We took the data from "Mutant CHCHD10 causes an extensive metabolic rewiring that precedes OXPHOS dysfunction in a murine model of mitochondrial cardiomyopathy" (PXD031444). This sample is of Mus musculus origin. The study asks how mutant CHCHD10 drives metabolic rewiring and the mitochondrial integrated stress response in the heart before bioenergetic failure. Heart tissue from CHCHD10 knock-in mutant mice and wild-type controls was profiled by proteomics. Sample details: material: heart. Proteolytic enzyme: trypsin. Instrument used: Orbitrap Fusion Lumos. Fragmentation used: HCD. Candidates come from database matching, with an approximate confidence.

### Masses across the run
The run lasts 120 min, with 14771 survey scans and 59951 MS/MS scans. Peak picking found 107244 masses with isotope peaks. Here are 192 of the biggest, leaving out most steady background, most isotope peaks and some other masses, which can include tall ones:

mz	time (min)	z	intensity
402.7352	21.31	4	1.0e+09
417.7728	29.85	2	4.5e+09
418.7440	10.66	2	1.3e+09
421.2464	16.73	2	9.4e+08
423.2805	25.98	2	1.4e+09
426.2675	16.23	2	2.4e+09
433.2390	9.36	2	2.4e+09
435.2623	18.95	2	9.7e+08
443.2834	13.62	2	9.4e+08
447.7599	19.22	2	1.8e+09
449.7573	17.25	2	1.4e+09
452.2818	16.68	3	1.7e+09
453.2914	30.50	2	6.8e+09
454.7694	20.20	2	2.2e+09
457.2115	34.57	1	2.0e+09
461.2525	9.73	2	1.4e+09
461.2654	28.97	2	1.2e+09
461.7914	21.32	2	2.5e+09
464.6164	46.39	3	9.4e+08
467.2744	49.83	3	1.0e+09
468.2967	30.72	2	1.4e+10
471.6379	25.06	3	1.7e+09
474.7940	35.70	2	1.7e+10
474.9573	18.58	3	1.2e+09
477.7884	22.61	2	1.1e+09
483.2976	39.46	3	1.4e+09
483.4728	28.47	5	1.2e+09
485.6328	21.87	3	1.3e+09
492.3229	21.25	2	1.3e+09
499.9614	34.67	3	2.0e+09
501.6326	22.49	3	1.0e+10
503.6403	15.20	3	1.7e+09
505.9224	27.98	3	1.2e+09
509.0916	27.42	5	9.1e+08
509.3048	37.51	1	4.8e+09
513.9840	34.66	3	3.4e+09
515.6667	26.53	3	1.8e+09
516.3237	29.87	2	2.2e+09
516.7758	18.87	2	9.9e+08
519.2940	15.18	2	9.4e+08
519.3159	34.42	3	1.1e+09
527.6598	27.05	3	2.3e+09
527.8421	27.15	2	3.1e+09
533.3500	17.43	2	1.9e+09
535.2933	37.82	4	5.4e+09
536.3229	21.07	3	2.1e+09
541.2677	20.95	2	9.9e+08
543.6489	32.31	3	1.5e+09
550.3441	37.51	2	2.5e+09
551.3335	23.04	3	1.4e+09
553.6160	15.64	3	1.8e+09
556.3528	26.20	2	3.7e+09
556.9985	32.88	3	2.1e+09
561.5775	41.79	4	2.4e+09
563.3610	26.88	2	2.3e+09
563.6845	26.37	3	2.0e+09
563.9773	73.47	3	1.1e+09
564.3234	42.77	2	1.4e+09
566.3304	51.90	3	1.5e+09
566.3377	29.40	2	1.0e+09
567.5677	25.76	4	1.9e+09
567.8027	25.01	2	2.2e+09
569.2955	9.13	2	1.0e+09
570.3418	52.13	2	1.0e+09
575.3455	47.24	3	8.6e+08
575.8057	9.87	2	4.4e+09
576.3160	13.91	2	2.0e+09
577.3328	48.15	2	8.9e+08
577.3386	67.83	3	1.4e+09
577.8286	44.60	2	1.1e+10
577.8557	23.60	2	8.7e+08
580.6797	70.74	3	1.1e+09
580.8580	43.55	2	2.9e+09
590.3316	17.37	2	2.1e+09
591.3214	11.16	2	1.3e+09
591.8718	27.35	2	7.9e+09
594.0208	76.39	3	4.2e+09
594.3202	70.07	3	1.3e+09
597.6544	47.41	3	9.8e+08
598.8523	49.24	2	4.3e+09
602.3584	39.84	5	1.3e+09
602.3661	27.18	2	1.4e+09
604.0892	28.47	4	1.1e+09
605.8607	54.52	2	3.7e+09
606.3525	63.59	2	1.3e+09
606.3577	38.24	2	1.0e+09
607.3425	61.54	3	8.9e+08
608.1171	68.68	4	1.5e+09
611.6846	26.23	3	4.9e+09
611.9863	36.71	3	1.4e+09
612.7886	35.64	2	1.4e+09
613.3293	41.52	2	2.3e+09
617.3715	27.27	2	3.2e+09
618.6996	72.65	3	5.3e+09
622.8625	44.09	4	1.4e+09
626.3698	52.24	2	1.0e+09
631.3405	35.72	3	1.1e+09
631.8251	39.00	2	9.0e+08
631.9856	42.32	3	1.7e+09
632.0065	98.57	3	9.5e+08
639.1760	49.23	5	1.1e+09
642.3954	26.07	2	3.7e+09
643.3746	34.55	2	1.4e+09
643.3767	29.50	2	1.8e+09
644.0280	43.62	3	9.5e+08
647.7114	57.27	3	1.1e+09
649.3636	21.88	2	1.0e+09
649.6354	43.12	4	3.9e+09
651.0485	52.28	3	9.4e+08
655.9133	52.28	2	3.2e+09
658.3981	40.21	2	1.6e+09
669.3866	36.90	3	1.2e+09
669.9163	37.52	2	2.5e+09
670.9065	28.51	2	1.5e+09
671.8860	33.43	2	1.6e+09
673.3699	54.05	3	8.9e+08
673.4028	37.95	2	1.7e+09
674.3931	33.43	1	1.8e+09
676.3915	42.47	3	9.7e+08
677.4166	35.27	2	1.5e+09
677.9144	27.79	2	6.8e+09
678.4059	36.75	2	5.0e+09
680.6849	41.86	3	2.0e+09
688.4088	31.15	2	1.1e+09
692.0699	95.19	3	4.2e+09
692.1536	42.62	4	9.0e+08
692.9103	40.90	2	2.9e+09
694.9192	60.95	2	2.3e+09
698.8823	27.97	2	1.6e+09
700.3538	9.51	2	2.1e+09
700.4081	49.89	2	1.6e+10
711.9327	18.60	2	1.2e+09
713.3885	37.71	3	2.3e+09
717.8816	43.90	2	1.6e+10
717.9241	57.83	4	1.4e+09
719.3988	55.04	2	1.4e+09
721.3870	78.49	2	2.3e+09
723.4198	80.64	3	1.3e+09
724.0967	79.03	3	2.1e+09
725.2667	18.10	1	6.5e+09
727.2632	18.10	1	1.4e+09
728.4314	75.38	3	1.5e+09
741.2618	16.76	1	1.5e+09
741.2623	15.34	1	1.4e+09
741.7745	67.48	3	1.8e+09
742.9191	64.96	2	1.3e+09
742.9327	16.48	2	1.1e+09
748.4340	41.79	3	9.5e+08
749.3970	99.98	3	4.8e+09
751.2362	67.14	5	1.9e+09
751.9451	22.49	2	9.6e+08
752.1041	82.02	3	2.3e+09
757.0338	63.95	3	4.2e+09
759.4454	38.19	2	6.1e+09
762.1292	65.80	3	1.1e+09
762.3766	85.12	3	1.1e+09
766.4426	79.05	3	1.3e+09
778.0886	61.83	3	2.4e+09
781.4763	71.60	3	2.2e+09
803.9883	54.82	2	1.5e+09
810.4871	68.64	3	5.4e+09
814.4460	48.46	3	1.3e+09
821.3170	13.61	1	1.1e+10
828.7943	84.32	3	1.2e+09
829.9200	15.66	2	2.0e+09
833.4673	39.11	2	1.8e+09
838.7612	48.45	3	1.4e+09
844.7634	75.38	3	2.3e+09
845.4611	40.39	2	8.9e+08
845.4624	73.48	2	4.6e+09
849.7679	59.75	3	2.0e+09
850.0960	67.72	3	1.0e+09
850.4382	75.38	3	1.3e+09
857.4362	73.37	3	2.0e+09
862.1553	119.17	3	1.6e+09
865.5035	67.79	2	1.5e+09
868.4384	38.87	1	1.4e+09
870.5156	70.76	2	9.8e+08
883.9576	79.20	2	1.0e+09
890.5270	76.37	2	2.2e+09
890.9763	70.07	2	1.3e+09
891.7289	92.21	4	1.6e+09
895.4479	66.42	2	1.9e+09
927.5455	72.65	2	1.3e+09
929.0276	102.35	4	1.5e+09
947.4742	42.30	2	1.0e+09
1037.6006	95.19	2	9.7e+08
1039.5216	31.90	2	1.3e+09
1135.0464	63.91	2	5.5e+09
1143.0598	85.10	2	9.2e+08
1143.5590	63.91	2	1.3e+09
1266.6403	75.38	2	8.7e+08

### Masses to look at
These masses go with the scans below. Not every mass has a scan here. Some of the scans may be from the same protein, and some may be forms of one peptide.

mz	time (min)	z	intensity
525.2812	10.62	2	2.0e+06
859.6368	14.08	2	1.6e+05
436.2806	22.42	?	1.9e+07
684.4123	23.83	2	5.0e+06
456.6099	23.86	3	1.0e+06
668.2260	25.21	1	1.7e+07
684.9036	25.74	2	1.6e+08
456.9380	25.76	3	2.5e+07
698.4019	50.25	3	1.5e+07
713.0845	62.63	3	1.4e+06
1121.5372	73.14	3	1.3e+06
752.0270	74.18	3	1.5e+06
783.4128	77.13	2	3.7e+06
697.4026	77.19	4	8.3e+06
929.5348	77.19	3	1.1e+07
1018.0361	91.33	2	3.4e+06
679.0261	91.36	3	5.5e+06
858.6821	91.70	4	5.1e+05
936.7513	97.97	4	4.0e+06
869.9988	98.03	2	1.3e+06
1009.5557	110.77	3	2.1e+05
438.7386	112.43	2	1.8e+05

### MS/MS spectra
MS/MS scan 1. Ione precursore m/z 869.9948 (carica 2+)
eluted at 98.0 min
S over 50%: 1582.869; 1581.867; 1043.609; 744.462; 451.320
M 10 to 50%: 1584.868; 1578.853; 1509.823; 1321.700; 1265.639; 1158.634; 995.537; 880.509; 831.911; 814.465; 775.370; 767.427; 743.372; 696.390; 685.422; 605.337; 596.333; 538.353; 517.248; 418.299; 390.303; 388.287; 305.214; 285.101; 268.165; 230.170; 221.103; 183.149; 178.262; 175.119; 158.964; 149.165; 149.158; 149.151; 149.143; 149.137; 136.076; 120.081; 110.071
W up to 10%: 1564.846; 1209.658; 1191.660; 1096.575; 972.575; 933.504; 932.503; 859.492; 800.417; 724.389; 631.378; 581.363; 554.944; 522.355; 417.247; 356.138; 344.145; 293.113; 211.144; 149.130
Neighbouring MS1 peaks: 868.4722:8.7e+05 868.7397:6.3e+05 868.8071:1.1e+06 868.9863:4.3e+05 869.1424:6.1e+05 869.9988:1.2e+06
Identified fragments: Y immonium 136.076, y1+ 175.119, whole tag 305.214, a1+ 390.303, y3+ 417.247, b1+ 418.299, b2+ 581.363, y5+ 631.378, b3+ 696.390, y6+ 744.462, b4+ 767.427, y7+ 859.492, b5+ 880.509, y8+ 972.575, b6+ 995.537, y9+ 1043.609, y10+ 1158.634, b8-H2O+ 1191.660, b8+ 1209.658, y11+ 1321.700
Top hit: (tmtpro)-IYDALDITLIER
Reliability: 0.90

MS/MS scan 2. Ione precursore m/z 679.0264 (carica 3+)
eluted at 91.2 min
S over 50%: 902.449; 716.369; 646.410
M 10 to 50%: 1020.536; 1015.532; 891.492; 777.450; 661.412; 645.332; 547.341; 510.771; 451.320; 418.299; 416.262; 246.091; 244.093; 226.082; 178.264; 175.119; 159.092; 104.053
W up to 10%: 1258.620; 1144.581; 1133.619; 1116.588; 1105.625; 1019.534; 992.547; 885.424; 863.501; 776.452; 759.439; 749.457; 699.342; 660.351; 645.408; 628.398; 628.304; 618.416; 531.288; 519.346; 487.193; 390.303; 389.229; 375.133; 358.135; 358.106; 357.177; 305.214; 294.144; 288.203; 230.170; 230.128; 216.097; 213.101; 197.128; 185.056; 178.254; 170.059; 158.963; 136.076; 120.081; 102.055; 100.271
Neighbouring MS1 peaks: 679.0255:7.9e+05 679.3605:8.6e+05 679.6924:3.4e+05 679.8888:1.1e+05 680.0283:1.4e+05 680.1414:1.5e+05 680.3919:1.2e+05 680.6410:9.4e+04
Identified fragments: E immonium 102.055, M immonium 104.053, W immonium 159.092, y1+ 175.119, NE-CO internal 216.097, NE-H2O internal 226.082, NE internal 244.093, MN internal 246.091, y2+ 288.203, whole tag 305.214, NEI internal 357.177, NDQ internal 358.135, MNE internal 375.133, a1+ 390.303, y3+ 416.262, b1+ 418.299, WAND internal 487.193, a2+ 519.346, y4+ 531.288, b2+ 547.341, a3+ 618.416, y5-NH3+ 628.304, b3-H2O+ 628.398, y5+ 645.332, b3+ 646.410, y6-NH3+ 699.342, y6+ 716.369, a4+ 749.457, b4-H2O+ 759.439, b4+ 777.450, a5+ 863.501, y7-NH3+ 885.424, b5+ 891.492, y7+ 902.449, a6+ 992.547, y8+ 1015.532, b6+ 1020.536, a7+ 1105.625, b7-NH3+ 1116.588, b7+ 1133.619, y9+ 1144.581, y10+ 1258.620
Top hit: (tmtpro)-IEVMNEIWANDQIR
Reliability: 0.99

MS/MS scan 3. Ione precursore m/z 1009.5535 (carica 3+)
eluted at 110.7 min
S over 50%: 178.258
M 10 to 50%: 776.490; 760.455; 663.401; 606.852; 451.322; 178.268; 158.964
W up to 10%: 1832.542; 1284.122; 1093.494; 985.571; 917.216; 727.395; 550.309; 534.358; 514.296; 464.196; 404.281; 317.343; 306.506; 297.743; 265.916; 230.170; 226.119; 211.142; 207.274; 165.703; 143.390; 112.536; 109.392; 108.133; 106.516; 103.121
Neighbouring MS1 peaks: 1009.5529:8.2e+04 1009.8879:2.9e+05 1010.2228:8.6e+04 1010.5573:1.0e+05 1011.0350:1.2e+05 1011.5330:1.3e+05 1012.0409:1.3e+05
Identified fragments: b1+ 404.281, y1+ 451.322, y2-CH4SO+ 534.358, y3-CH4SO+ 663.401, y3+ 727.395, b5+ 760.455, y4-CH4SO+ 776.490, b7+ 985.571
Top hit: (tmtpro)-VLAGDPQNISDVDAFNLLLEM(ox)K(tmtpro)
Reliability: 0.60

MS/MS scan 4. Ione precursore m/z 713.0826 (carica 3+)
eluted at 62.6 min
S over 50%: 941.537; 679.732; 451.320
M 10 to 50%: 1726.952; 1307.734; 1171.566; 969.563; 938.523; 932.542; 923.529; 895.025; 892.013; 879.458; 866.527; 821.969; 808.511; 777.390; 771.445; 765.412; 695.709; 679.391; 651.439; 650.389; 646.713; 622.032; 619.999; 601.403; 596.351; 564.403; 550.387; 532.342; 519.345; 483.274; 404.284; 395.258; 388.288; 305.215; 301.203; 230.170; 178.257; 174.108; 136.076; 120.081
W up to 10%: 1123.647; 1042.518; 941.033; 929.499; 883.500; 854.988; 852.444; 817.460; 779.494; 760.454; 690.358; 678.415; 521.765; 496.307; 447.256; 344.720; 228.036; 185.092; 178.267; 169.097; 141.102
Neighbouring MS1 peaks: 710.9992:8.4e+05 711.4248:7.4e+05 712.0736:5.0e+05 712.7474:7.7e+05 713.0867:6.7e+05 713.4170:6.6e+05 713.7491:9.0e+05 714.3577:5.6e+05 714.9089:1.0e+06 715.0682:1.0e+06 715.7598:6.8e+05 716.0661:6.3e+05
Identified fragments: whole tag 305.215, y5+ 596.351, b13++ 771.445, y7+ 808.511, y8+ 923.529, y10+ 1123.647, y12+ 1307.734
Top hit: AASPAK(tmtpro)PSSLDLVPNLPR
Reliability: 0.60

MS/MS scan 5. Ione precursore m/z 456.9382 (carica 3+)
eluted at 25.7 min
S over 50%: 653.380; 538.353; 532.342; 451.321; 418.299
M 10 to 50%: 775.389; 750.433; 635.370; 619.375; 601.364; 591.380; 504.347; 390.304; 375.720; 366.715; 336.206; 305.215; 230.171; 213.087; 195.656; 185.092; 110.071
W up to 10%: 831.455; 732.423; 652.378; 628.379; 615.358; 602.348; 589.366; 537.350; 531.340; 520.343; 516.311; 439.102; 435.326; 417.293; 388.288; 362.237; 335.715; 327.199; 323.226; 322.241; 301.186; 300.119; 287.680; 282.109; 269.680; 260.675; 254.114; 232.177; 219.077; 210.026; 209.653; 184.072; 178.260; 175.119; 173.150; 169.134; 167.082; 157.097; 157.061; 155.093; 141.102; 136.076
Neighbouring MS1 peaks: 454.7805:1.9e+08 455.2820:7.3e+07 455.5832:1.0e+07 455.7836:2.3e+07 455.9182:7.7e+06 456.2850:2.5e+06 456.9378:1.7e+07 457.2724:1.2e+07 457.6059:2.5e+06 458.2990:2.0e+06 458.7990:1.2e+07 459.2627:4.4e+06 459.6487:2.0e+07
Identified fragments: SP-CO internal 157.097, SP-H2O internal 167.082, SP internal 185.092, PN(deam) internal 213.087, y2-H2O++ 260.675, y2++ 269.680, SPN(deam)-H2O internal 282.109, SPN(deam) internal 300.119, whole tag 305.215, y4-H2O++ 366.715, y4++ 375.720, a1+ 390.304, b1+ 418.299, y1+ 451.321, a2+ 504.347, y2-H2O+ 520.343, b2+ 532.342, y2+ 538.353, a3+ 591.380, b3-H2O+ 601.364, b3-NH3+ 602.348, b3+ 619.375, y3-H2O+ 635.370, y3+ 653.380, y4-H2O+ 732.423, y4+ 750.433, b5+ 831.455
Top hit: (tmtpro)-INSPN(deam)SK(tmtpro)
Reliability: 0.99

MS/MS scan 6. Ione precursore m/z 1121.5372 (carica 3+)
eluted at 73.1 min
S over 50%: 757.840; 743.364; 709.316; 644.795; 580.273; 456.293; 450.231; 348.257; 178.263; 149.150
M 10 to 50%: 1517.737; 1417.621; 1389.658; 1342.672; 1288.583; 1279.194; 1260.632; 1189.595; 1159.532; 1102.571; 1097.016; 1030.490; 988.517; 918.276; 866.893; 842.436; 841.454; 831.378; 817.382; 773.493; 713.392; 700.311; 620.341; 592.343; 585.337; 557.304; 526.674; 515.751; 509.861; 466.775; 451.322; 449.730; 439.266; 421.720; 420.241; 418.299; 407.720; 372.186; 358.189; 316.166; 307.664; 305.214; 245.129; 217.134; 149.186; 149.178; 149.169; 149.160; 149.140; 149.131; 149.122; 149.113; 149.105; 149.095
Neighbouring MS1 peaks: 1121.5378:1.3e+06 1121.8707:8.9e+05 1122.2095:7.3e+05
Identified fragments: PF-CO internal 217.134, PF internal 245.129, whole tag 305.214, b3++ 307.664, PFA internal 316.166, b4++ 372.186, b1+ 420.241, b5++ 421.720, y4-NH3+ 439.266, b6++ 450.231, y4+ 456.293, b7++ 515.751, b2+ 557.304, b8++ 580.273, y5+ 585.337, b9++ 644.795, b10-H2O++ 700.311, b10++ 709.316, y6+ 713.392, b4+ 743.364, b11++ 757.840, b12++ 831.378, y7+ 841.454, b5+ 842.436, b13++ 866.893, y8+ 988.517, b7+ 1030.490, y9+ 1102.571, b8+ 1159.532, y10+ 1189.595, y11+ 1260.632, b9+ 1288.583, y12+ 1389.658, b10+ 1417.621, y14+ 1517.737
Top hit: (tmtpro)-DHGEVGMEEEPFALGAEASNFQQEPIAR
Reliability: 0.99

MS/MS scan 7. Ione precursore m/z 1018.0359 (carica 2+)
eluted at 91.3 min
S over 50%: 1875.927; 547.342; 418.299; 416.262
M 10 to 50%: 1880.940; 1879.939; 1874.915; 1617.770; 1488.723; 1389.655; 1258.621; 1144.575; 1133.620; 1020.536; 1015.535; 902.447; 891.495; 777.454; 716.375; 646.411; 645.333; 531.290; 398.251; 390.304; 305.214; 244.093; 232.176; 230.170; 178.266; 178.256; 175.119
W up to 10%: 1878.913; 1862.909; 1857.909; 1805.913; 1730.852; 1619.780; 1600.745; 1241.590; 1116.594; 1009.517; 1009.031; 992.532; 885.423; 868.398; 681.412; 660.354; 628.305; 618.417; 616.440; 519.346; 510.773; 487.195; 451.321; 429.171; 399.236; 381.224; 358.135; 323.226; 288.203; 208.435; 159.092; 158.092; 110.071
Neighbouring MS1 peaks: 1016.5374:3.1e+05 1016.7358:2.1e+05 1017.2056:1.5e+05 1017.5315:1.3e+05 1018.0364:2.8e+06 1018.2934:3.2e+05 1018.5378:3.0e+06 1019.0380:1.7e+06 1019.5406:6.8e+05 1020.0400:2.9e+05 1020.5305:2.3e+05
The same neutral mass as scan 2, in a different charge state and at about the same time. Recurring here: that scan's y3+, y4+, y5+, y6+, y7+, y8+, y9+ and y10+.
Identified fragments: y1-NH3+ 158.092, W immonium 159.092, y1+ 175.119, NE internal 244.093, y2+ 288.203, whole tag 305.214, NDQ internal 358.135, a1+ 390.304, y3-H2O+ 398.251, y3-NH3+ 399.236, y3+ 416.262, b1+ 418.299, ANDQ internal 429.171, WAND internal 487.195, a2+ 519.346, y4+ 531.290, b2+ 547.342, a3+ 618.417, y5-NH3+ 628.305, y5+ 645.333, b3+ 646.411, y6+ 716.375, b4+ 777.454, y7-NH3+ 885.423, b5+ 891.495, y7+ 902.447, prec-H2O++ 1009.031, prec-NH3++ 1009.517, y8+ 1015.535, b6+ 1020.536, b7-NH3+ 1116.594, b7+ 1133.620, y9+ 1144.575, y10-NH3+ 1241.590, y10+ 1258.621, y11+ 1389.655, y12+ 1488.723, y13-NH3+ 1600.745, y13+ 1617.770, b12-NH3+ 1730.852
Top hit: (tmtpro)-IEVMNEIWANDQIR
Reliability: 0.99

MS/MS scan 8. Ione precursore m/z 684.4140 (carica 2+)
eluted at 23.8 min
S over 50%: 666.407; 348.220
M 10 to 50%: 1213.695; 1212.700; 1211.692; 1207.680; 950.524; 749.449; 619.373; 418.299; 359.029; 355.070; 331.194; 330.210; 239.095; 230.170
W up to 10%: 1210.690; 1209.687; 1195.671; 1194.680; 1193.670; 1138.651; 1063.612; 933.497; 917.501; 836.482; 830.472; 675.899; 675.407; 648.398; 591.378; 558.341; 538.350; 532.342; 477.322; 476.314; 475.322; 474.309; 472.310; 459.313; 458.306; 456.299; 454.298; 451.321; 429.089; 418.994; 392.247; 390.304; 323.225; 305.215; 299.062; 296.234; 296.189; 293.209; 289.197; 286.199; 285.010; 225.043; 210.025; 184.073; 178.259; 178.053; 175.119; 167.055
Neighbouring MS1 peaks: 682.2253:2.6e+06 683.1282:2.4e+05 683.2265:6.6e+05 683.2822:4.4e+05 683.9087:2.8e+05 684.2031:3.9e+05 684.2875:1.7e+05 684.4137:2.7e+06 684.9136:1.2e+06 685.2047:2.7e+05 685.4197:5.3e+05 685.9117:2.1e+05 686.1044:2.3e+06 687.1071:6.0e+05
Against scan 5, the neutral mass is about 0.98 Da lighter. Recurring here: that scan's b1+, b2+, b3+, y1+ and y2+. Moved by the same mass: that scan's b5+ to 830.472, y4+ to 749.449.
Identified fragments: whole tag 305.215, a1+ 390.304, b1+ 418.299, y1+ 451.321, b2+ 532.342, y2+ 538.350, a3+ 591.378, b3+ 619.373, prec-H2O++ 675.407, prec-NH3++ 675.899, y4+ 749.449, b5+ 830.472, y5+ 836.482, b6+ 917.501, y6-NH3+ 933.497, y6+ 950.524
Top hit: (tmtpro)-INSPNSK(tmtpro)
Reliability: 0.98

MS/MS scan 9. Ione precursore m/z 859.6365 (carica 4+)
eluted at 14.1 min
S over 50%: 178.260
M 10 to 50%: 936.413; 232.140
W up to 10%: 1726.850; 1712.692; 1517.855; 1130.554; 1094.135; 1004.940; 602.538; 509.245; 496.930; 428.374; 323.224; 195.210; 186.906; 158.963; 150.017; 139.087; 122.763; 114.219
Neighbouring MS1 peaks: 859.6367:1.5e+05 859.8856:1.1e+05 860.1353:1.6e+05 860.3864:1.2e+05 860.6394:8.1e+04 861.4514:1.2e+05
Identified fragments: nothing assigned
Top hit: unidentified

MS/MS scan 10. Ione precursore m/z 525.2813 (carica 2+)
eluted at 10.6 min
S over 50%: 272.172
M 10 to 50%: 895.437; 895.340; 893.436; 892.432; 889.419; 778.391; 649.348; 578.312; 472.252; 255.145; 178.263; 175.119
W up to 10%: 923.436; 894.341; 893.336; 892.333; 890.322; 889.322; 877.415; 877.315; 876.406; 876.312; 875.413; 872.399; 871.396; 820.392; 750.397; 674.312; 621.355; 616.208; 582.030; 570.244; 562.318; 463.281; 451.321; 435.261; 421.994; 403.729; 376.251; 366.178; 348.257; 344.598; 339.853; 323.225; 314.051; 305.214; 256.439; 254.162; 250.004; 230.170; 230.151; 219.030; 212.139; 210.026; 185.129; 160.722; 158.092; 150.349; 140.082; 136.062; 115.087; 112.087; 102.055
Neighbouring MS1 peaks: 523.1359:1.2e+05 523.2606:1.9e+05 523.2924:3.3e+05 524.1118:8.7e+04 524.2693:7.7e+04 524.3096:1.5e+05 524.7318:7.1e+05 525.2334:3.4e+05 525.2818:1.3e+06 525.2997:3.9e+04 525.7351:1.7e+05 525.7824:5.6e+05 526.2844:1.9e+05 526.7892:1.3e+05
Identified fragments: E immonium 102.055, R-NH3 immonium 112.087, y1-NH3+ 158.092, y1+ 175.119, y2-H2O+ 254.162, y2-NH3+ 255.145, y2+ 272.172, whole tag 305.214, a1+ 348.257, b1+ 376.251, b2+ 463.281, y4+ 472.252, b3+ 578.312, a4+ 621.355, b4+ 649.348, y6+ 674.312, a5+ 750.397, b5+ 778.391
Top hit: (tmtpro)-ASDAEPR
Reliability: 0.98

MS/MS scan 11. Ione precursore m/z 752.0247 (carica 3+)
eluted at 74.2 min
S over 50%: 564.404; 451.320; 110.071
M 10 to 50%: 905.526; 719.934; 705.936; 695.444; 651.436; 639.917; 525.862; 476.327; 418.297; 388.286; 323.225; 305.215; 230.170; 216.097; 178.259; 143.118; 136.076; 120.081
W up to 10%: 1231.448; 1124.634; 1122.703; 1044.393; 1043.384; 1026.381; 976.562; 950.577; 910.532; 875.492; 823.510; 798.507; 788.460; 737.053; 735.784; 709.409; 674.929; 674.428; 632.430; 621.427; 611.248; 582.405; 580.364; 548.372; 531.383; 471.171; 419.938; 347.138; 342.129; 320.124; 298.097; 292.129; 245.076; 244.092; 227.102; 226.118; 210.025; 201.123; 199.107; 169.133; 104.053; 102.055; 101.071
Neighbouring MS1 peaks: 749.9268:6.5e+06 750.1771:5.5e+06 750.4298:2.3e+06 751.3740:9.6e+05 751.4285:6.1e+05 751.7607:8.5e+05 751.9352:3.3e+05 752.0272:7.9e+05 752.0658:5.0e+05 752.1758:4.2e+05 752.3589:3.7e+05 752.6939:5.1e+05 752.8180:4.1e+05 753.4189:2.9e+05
Identified fragments: Q immonium 101.071, M immonium 104.053, F immonium 120.081, Y immonium 136.076, a3+ 292.129, whole tag 305.215, b3+ 320.124, SQM internal 347.138, y1+ 451.320, y2+ 564.404, b5+ 611.248, y3+ 695.444, y4+ 823.510, y5+ 910.532, b9+ 1043.384, b9+ isotope 1044.393, b11+ 1231.448
Top hit: FGDYQC(cam)NSAMGISQMLK(tmtpro)
Reliability: 0.99

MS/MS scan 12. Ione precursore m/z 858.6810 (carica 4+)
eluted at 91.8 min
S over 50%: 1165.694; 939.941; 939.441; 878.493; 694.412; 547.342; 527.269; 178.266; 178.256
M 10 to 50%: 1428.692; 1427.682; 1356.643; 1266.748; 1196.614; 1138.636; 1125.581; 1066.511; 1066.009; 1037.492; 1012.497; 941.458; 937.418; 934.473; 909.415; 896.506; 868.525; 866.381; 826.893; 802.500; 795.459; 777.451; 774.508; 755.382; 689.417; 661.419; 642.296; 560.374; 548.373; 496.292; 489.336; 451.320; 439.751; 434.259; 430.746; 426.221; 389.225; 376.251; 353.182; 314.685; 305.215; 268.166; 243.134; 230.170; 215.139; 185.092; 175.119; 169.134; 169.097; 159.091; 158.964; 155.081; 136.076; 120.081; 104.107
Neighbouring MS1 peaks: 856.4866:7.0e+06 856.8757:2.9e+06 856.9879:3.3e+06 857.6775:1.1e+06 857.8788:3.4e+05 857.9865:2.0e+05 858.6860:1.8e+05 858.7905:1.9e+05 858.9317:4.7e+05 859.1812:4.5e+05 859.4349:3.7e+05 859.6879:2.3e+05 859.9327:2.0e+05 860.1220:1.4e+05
Identified fragments: F immonium 120.081, Y immonium 136.076, GP internal 155.081, W immonium 159.091, y1+ 175.119, TL internal 215.139, LE internal 243.134, whole tag 305.215, y3+ 426.221, b1+ 434.259, y4+ 527.269, b2+ 547.342, y5+ 642.296, b3+ 694.412, y6+ 755.382, b4-H2O+ 777.451, b4+ 795.459, b5-H2O+ 878.493, b5+ 896.506, y16++ 939.441, y16++ isotope 939.941, y7+ 941.458, y8+ 1012.497, y18++ 1037.492, y19++ 1066.009, y19++ isotope 1066.511, y9+ 1125.581, b7+ 1138.636, y10+ 1196.614, y11+ 1356.643, y12+ 1427.682, y12+ isotope 1428.692
Top hit: (tmtpro)-EIFTTLEYGPVPESHAC(cam)ALAWLDTHNR
Reliability: 0.99

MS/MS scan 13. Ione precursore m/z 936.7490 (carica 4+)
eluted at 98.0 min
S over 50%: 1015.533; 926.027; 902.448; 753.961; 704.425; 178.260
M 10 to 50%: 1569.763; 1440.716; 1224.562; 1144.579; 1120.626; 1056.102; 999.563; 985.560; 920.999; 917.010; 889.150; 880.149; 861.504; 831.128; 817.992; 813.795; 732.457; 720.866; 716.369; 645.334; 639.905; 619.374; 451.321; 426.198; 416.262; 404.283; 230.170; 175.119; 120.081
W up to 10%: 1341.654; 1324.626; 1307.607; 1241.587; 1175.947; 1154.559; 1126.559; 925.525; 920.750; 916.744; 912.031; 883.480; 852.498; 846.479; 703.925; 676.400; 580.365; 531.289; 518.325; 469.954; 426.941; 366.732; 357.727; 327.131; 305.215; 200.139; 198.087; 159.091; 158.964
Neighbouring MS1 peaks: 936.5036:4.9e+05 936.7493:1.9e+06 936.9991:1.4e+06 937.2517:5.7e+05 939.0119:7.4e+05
Relative to scan 2, this peptide measures about 1708.91 Da heavier. Recurring here: that scan's y1+, y3+, y4+, y5+, y6+, y7+, y8+ and y9+.
Identified fragments: F immonium 120.081, W immonium 159.091, y1+ 175.119, whole tag 305.215, b1+ 404.283, y3+ 416.262, b2+ 518.325, y4+ 531.289, b3+ 619.374, b6++ 639.905, y5+ 645.334, NK(tmtpro)E internal 676.400, b7++ 704.425, y6+ 716.369, b4+ 732.457, b8++ 753.961, b9++ 817.992, b10-H2O++ 852.498, b10++ 861.504, y7+ 902.448, prec-CH4SO++++ 920.750, prec-CH4SO++++ isotope 920.999, b11++ 926.027, b12++ 999.563, y8+ 1015.533, b13++ 1056.102, b14++ 1120.626, y9-H2O+ 1126.559, y9+ 1144.579, y10-NH3+ 1241.587, y11-CH4SO+ 1341.654, y12-CH4SO+ 1440.716, y13-CH4SO+ 1569.763
Top hit: (tmtpro)-VNTLNK(tmtpro)EVQSEFIEVM(ox)NEIWANDQIR
Reliability: 0.99

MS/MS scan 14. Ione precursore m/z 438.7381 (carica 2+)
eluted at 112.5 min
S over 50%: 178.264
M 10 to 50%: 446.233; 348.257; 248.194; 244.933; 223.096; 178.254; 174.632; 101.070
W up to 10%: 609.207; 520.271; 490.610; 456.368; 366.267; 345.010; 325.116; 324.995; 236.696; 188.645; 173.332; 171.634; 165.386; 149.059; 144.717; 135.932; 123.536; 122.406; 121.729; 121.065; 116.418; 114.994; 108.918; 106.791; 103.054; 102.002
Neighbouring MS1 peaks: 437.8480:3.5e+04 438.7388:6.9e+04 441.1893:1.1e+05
Identified fragments: nothing assigned
Top hit: no reliable match

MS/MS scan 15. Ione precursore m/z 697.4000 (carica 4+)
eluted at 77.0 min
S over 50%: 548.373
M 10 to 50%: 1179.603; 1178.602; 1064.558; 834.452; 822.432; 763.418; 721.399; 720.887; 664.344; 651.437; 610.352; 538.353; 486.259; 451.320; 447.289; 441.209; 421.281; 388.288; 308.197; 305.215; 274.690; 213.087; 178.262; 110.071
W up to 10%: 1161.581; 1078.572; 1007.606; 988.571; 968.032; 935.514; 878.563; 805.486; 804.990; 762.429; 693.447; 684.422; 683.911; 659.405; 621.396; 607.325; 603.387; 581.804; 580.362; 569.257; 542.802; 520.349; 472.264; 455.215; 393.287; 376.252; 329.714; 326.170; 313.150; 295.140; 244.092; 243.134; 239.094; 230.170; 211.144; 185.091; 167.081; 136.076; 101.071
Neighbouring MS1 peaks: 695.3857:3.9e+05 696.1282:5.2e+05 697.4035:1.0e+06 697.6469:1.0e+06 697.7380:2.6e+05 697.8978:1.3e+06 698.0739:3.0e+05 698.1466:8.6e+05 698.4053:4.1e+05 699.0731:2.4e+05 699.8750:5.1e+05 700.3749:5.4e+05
Identified fragments: Q immonium 101.071, Y immonium 136.076, PS-H2O internal 167.081, PS internal 185.091, PL internal 211.144, PD internal 213.087, LE internal 243.134, EN internal 244.092, y2++ 274.690, PSQ-H2O internal 295.140, whole tag 305.215, PPL internal 308.197, PSQ internal 313.150, PDL internal 326.170, b1+ 376.252, PPLI internal 421.281, PSQQ internal 441.209, b2+ 447.289, y1+ 451.320, PDLE internal 455.215, PPLIV internal 520.349, y2+ 548.373, PDLEN internal 569.257, b3+ 610.352, PPLIVT internal 621.396, y3-NH3+ 659.405, y12++ 804.990, y12++ isotope 805.486, b5+ 822.432, b6+ 935.514, y6+ 988.571, b7+ 1064.558, b8-NH3+ 1161.581, b8+ 1178.602, b8+ isotope 1179.603
Top hit: (tmtpro)-AAYPDLENPPLIVTPSQQPK(tmtpro)
Reliability: 0.90
Looks chimeric with: (tmtpro)-TELDAHLENLLSK(tmtpro) (3+), giving y2+ 538.353, y3+ 651.437, b4+ 763.418, b5+ 834.452, y5+ 878.563, y6+ 1007.606

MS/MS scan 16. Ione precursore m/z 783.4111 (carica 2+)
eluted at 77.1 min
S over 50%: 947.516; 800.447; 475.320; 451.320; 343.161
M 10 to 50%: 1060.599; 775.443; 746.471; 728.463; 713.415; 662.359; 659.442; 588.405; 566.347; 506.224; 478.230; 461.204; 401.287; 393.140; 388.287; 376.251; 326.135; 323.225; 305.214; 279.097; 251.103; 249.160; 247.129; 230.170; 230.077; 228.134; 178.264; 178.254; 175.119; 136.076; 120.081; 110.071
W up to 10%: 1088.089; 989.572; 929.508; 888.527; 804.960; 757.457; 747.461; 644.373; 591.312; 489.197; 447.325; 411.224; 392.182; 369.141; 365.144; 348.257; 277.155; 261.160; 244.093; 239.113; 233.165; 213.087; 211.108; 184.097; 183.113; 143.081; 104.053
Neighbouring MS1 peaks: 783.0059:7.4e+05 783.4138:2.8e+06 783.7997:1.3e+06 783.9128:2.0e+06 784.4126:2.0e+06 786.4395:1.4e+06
Identified fragments: F immonium 120.081, Y immonium 136.076, b2-NH3+ 211.108, b2+ 228.134, ND internal 230.077, IF-CO internal 233.165, YI-CO internal 249.160, DY-CO internal 251.103, IF internal 261.160, YI internal 277.155, DY internal 279.097, whole tag 305.214, b3-NH3+ 326.135, b3+ 343.161, DYI internal 392.182, NDY internal 393.140, y1+ 451.320, a4+ 478.230, b4-NH3+ 489.197, b4+ 506.224, y2+ 566.347, y3+ 713.415, y4+ 800.447, y5-H2O+ 929.508, y5+ 947.516, y6+ 1060.599
Top hit: LNDYIFSFDK(tmtpro)
Reliability: 0.99

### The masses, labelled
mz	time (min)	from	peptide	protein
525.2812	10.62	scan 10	(tmtpro)-ASDAEPR	Trabd
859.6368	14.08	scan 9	not assigned	-
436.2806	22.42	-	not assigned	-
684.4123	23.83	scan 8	(tmtpro)-INSPNSK(tmtpro)	Hadha
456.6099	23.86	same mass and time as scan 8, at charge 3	(tmtpro)-INSPNSK(tmtpro)	Hadha
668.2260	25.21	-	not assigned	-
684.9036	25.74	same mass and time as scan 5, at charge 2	(tmtpro)-INSPN(deam)SK(tmtpro)	Hadha
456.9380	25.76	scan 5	(tmtpro)-INSPN(deam)SK(tmtpro)	Hadha
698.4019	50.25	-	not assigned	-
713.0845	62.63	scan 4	AASPAK(tmtpro)PSSLDLVPNLPR (uncertain)	Synpo, if the peptide is right
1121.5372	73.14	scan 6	(tmtpro)-DHGEVGMEEEPFALGAEASNFQQEPIAR	Synpo
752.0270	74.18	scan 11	FGDYQC(cam)NSAMGISQMLK(tmtpro)	Rars1
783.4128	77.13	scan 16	LNDYIFSFDK(tmtpro)	Rars1
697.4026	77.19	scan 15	(tmtpro)-AAYPDLENPPLIVTPSQQPK(tmtpro)	Rars1
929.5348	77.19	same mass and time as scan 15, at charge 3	(tmtpro)-AAYPDLENPPLIVTPSQQPK(tmtpro)	Rars1
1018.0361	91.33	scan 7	(tmtpro)-IEVMNEIWANDQIR	Hadha
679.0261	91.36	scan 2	(tmtpro)-IEVMNEIWANDQIR	Hadha
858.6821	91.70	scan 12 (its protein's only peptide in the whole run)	(tmtpro)-EIFTTLEYGPVPESHAC(cam)ALAWLDTHNR	Aldh16a1 (rests on one peptide)
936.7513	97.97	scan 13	(tmtpro)-VNTLNK(tmtpro)EVQSEFIEVM(ox)NEIWANDQIR	Hadha
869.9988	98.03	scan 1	(tmtpro)-IYDALDITLIER	Rars1
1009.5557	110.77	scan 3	(tmtpro)-VLAGDPQNISDVDAFNLLLEM(ox)K(tmtpro) (uncertain)	Trabd, if the peptide is right
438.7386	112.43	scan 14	not assigned	-

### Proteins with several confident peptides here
- Scans 1, 11, 15 and 16: 4 peptides of Arginine--tRNA ligase, cytoplasmic (Rars1, Q9D0I9). These scans cover residues 90-126, 322-333 and 513-522 of its 660 residues.
- Scans 2, 5, 7, 8 and 13: 3 peptides of Trifunctional enzyme subunit alpha, mitochondrial (Hadha, Q8BMS1). These scans cover residues 54-86 of its 763 residues.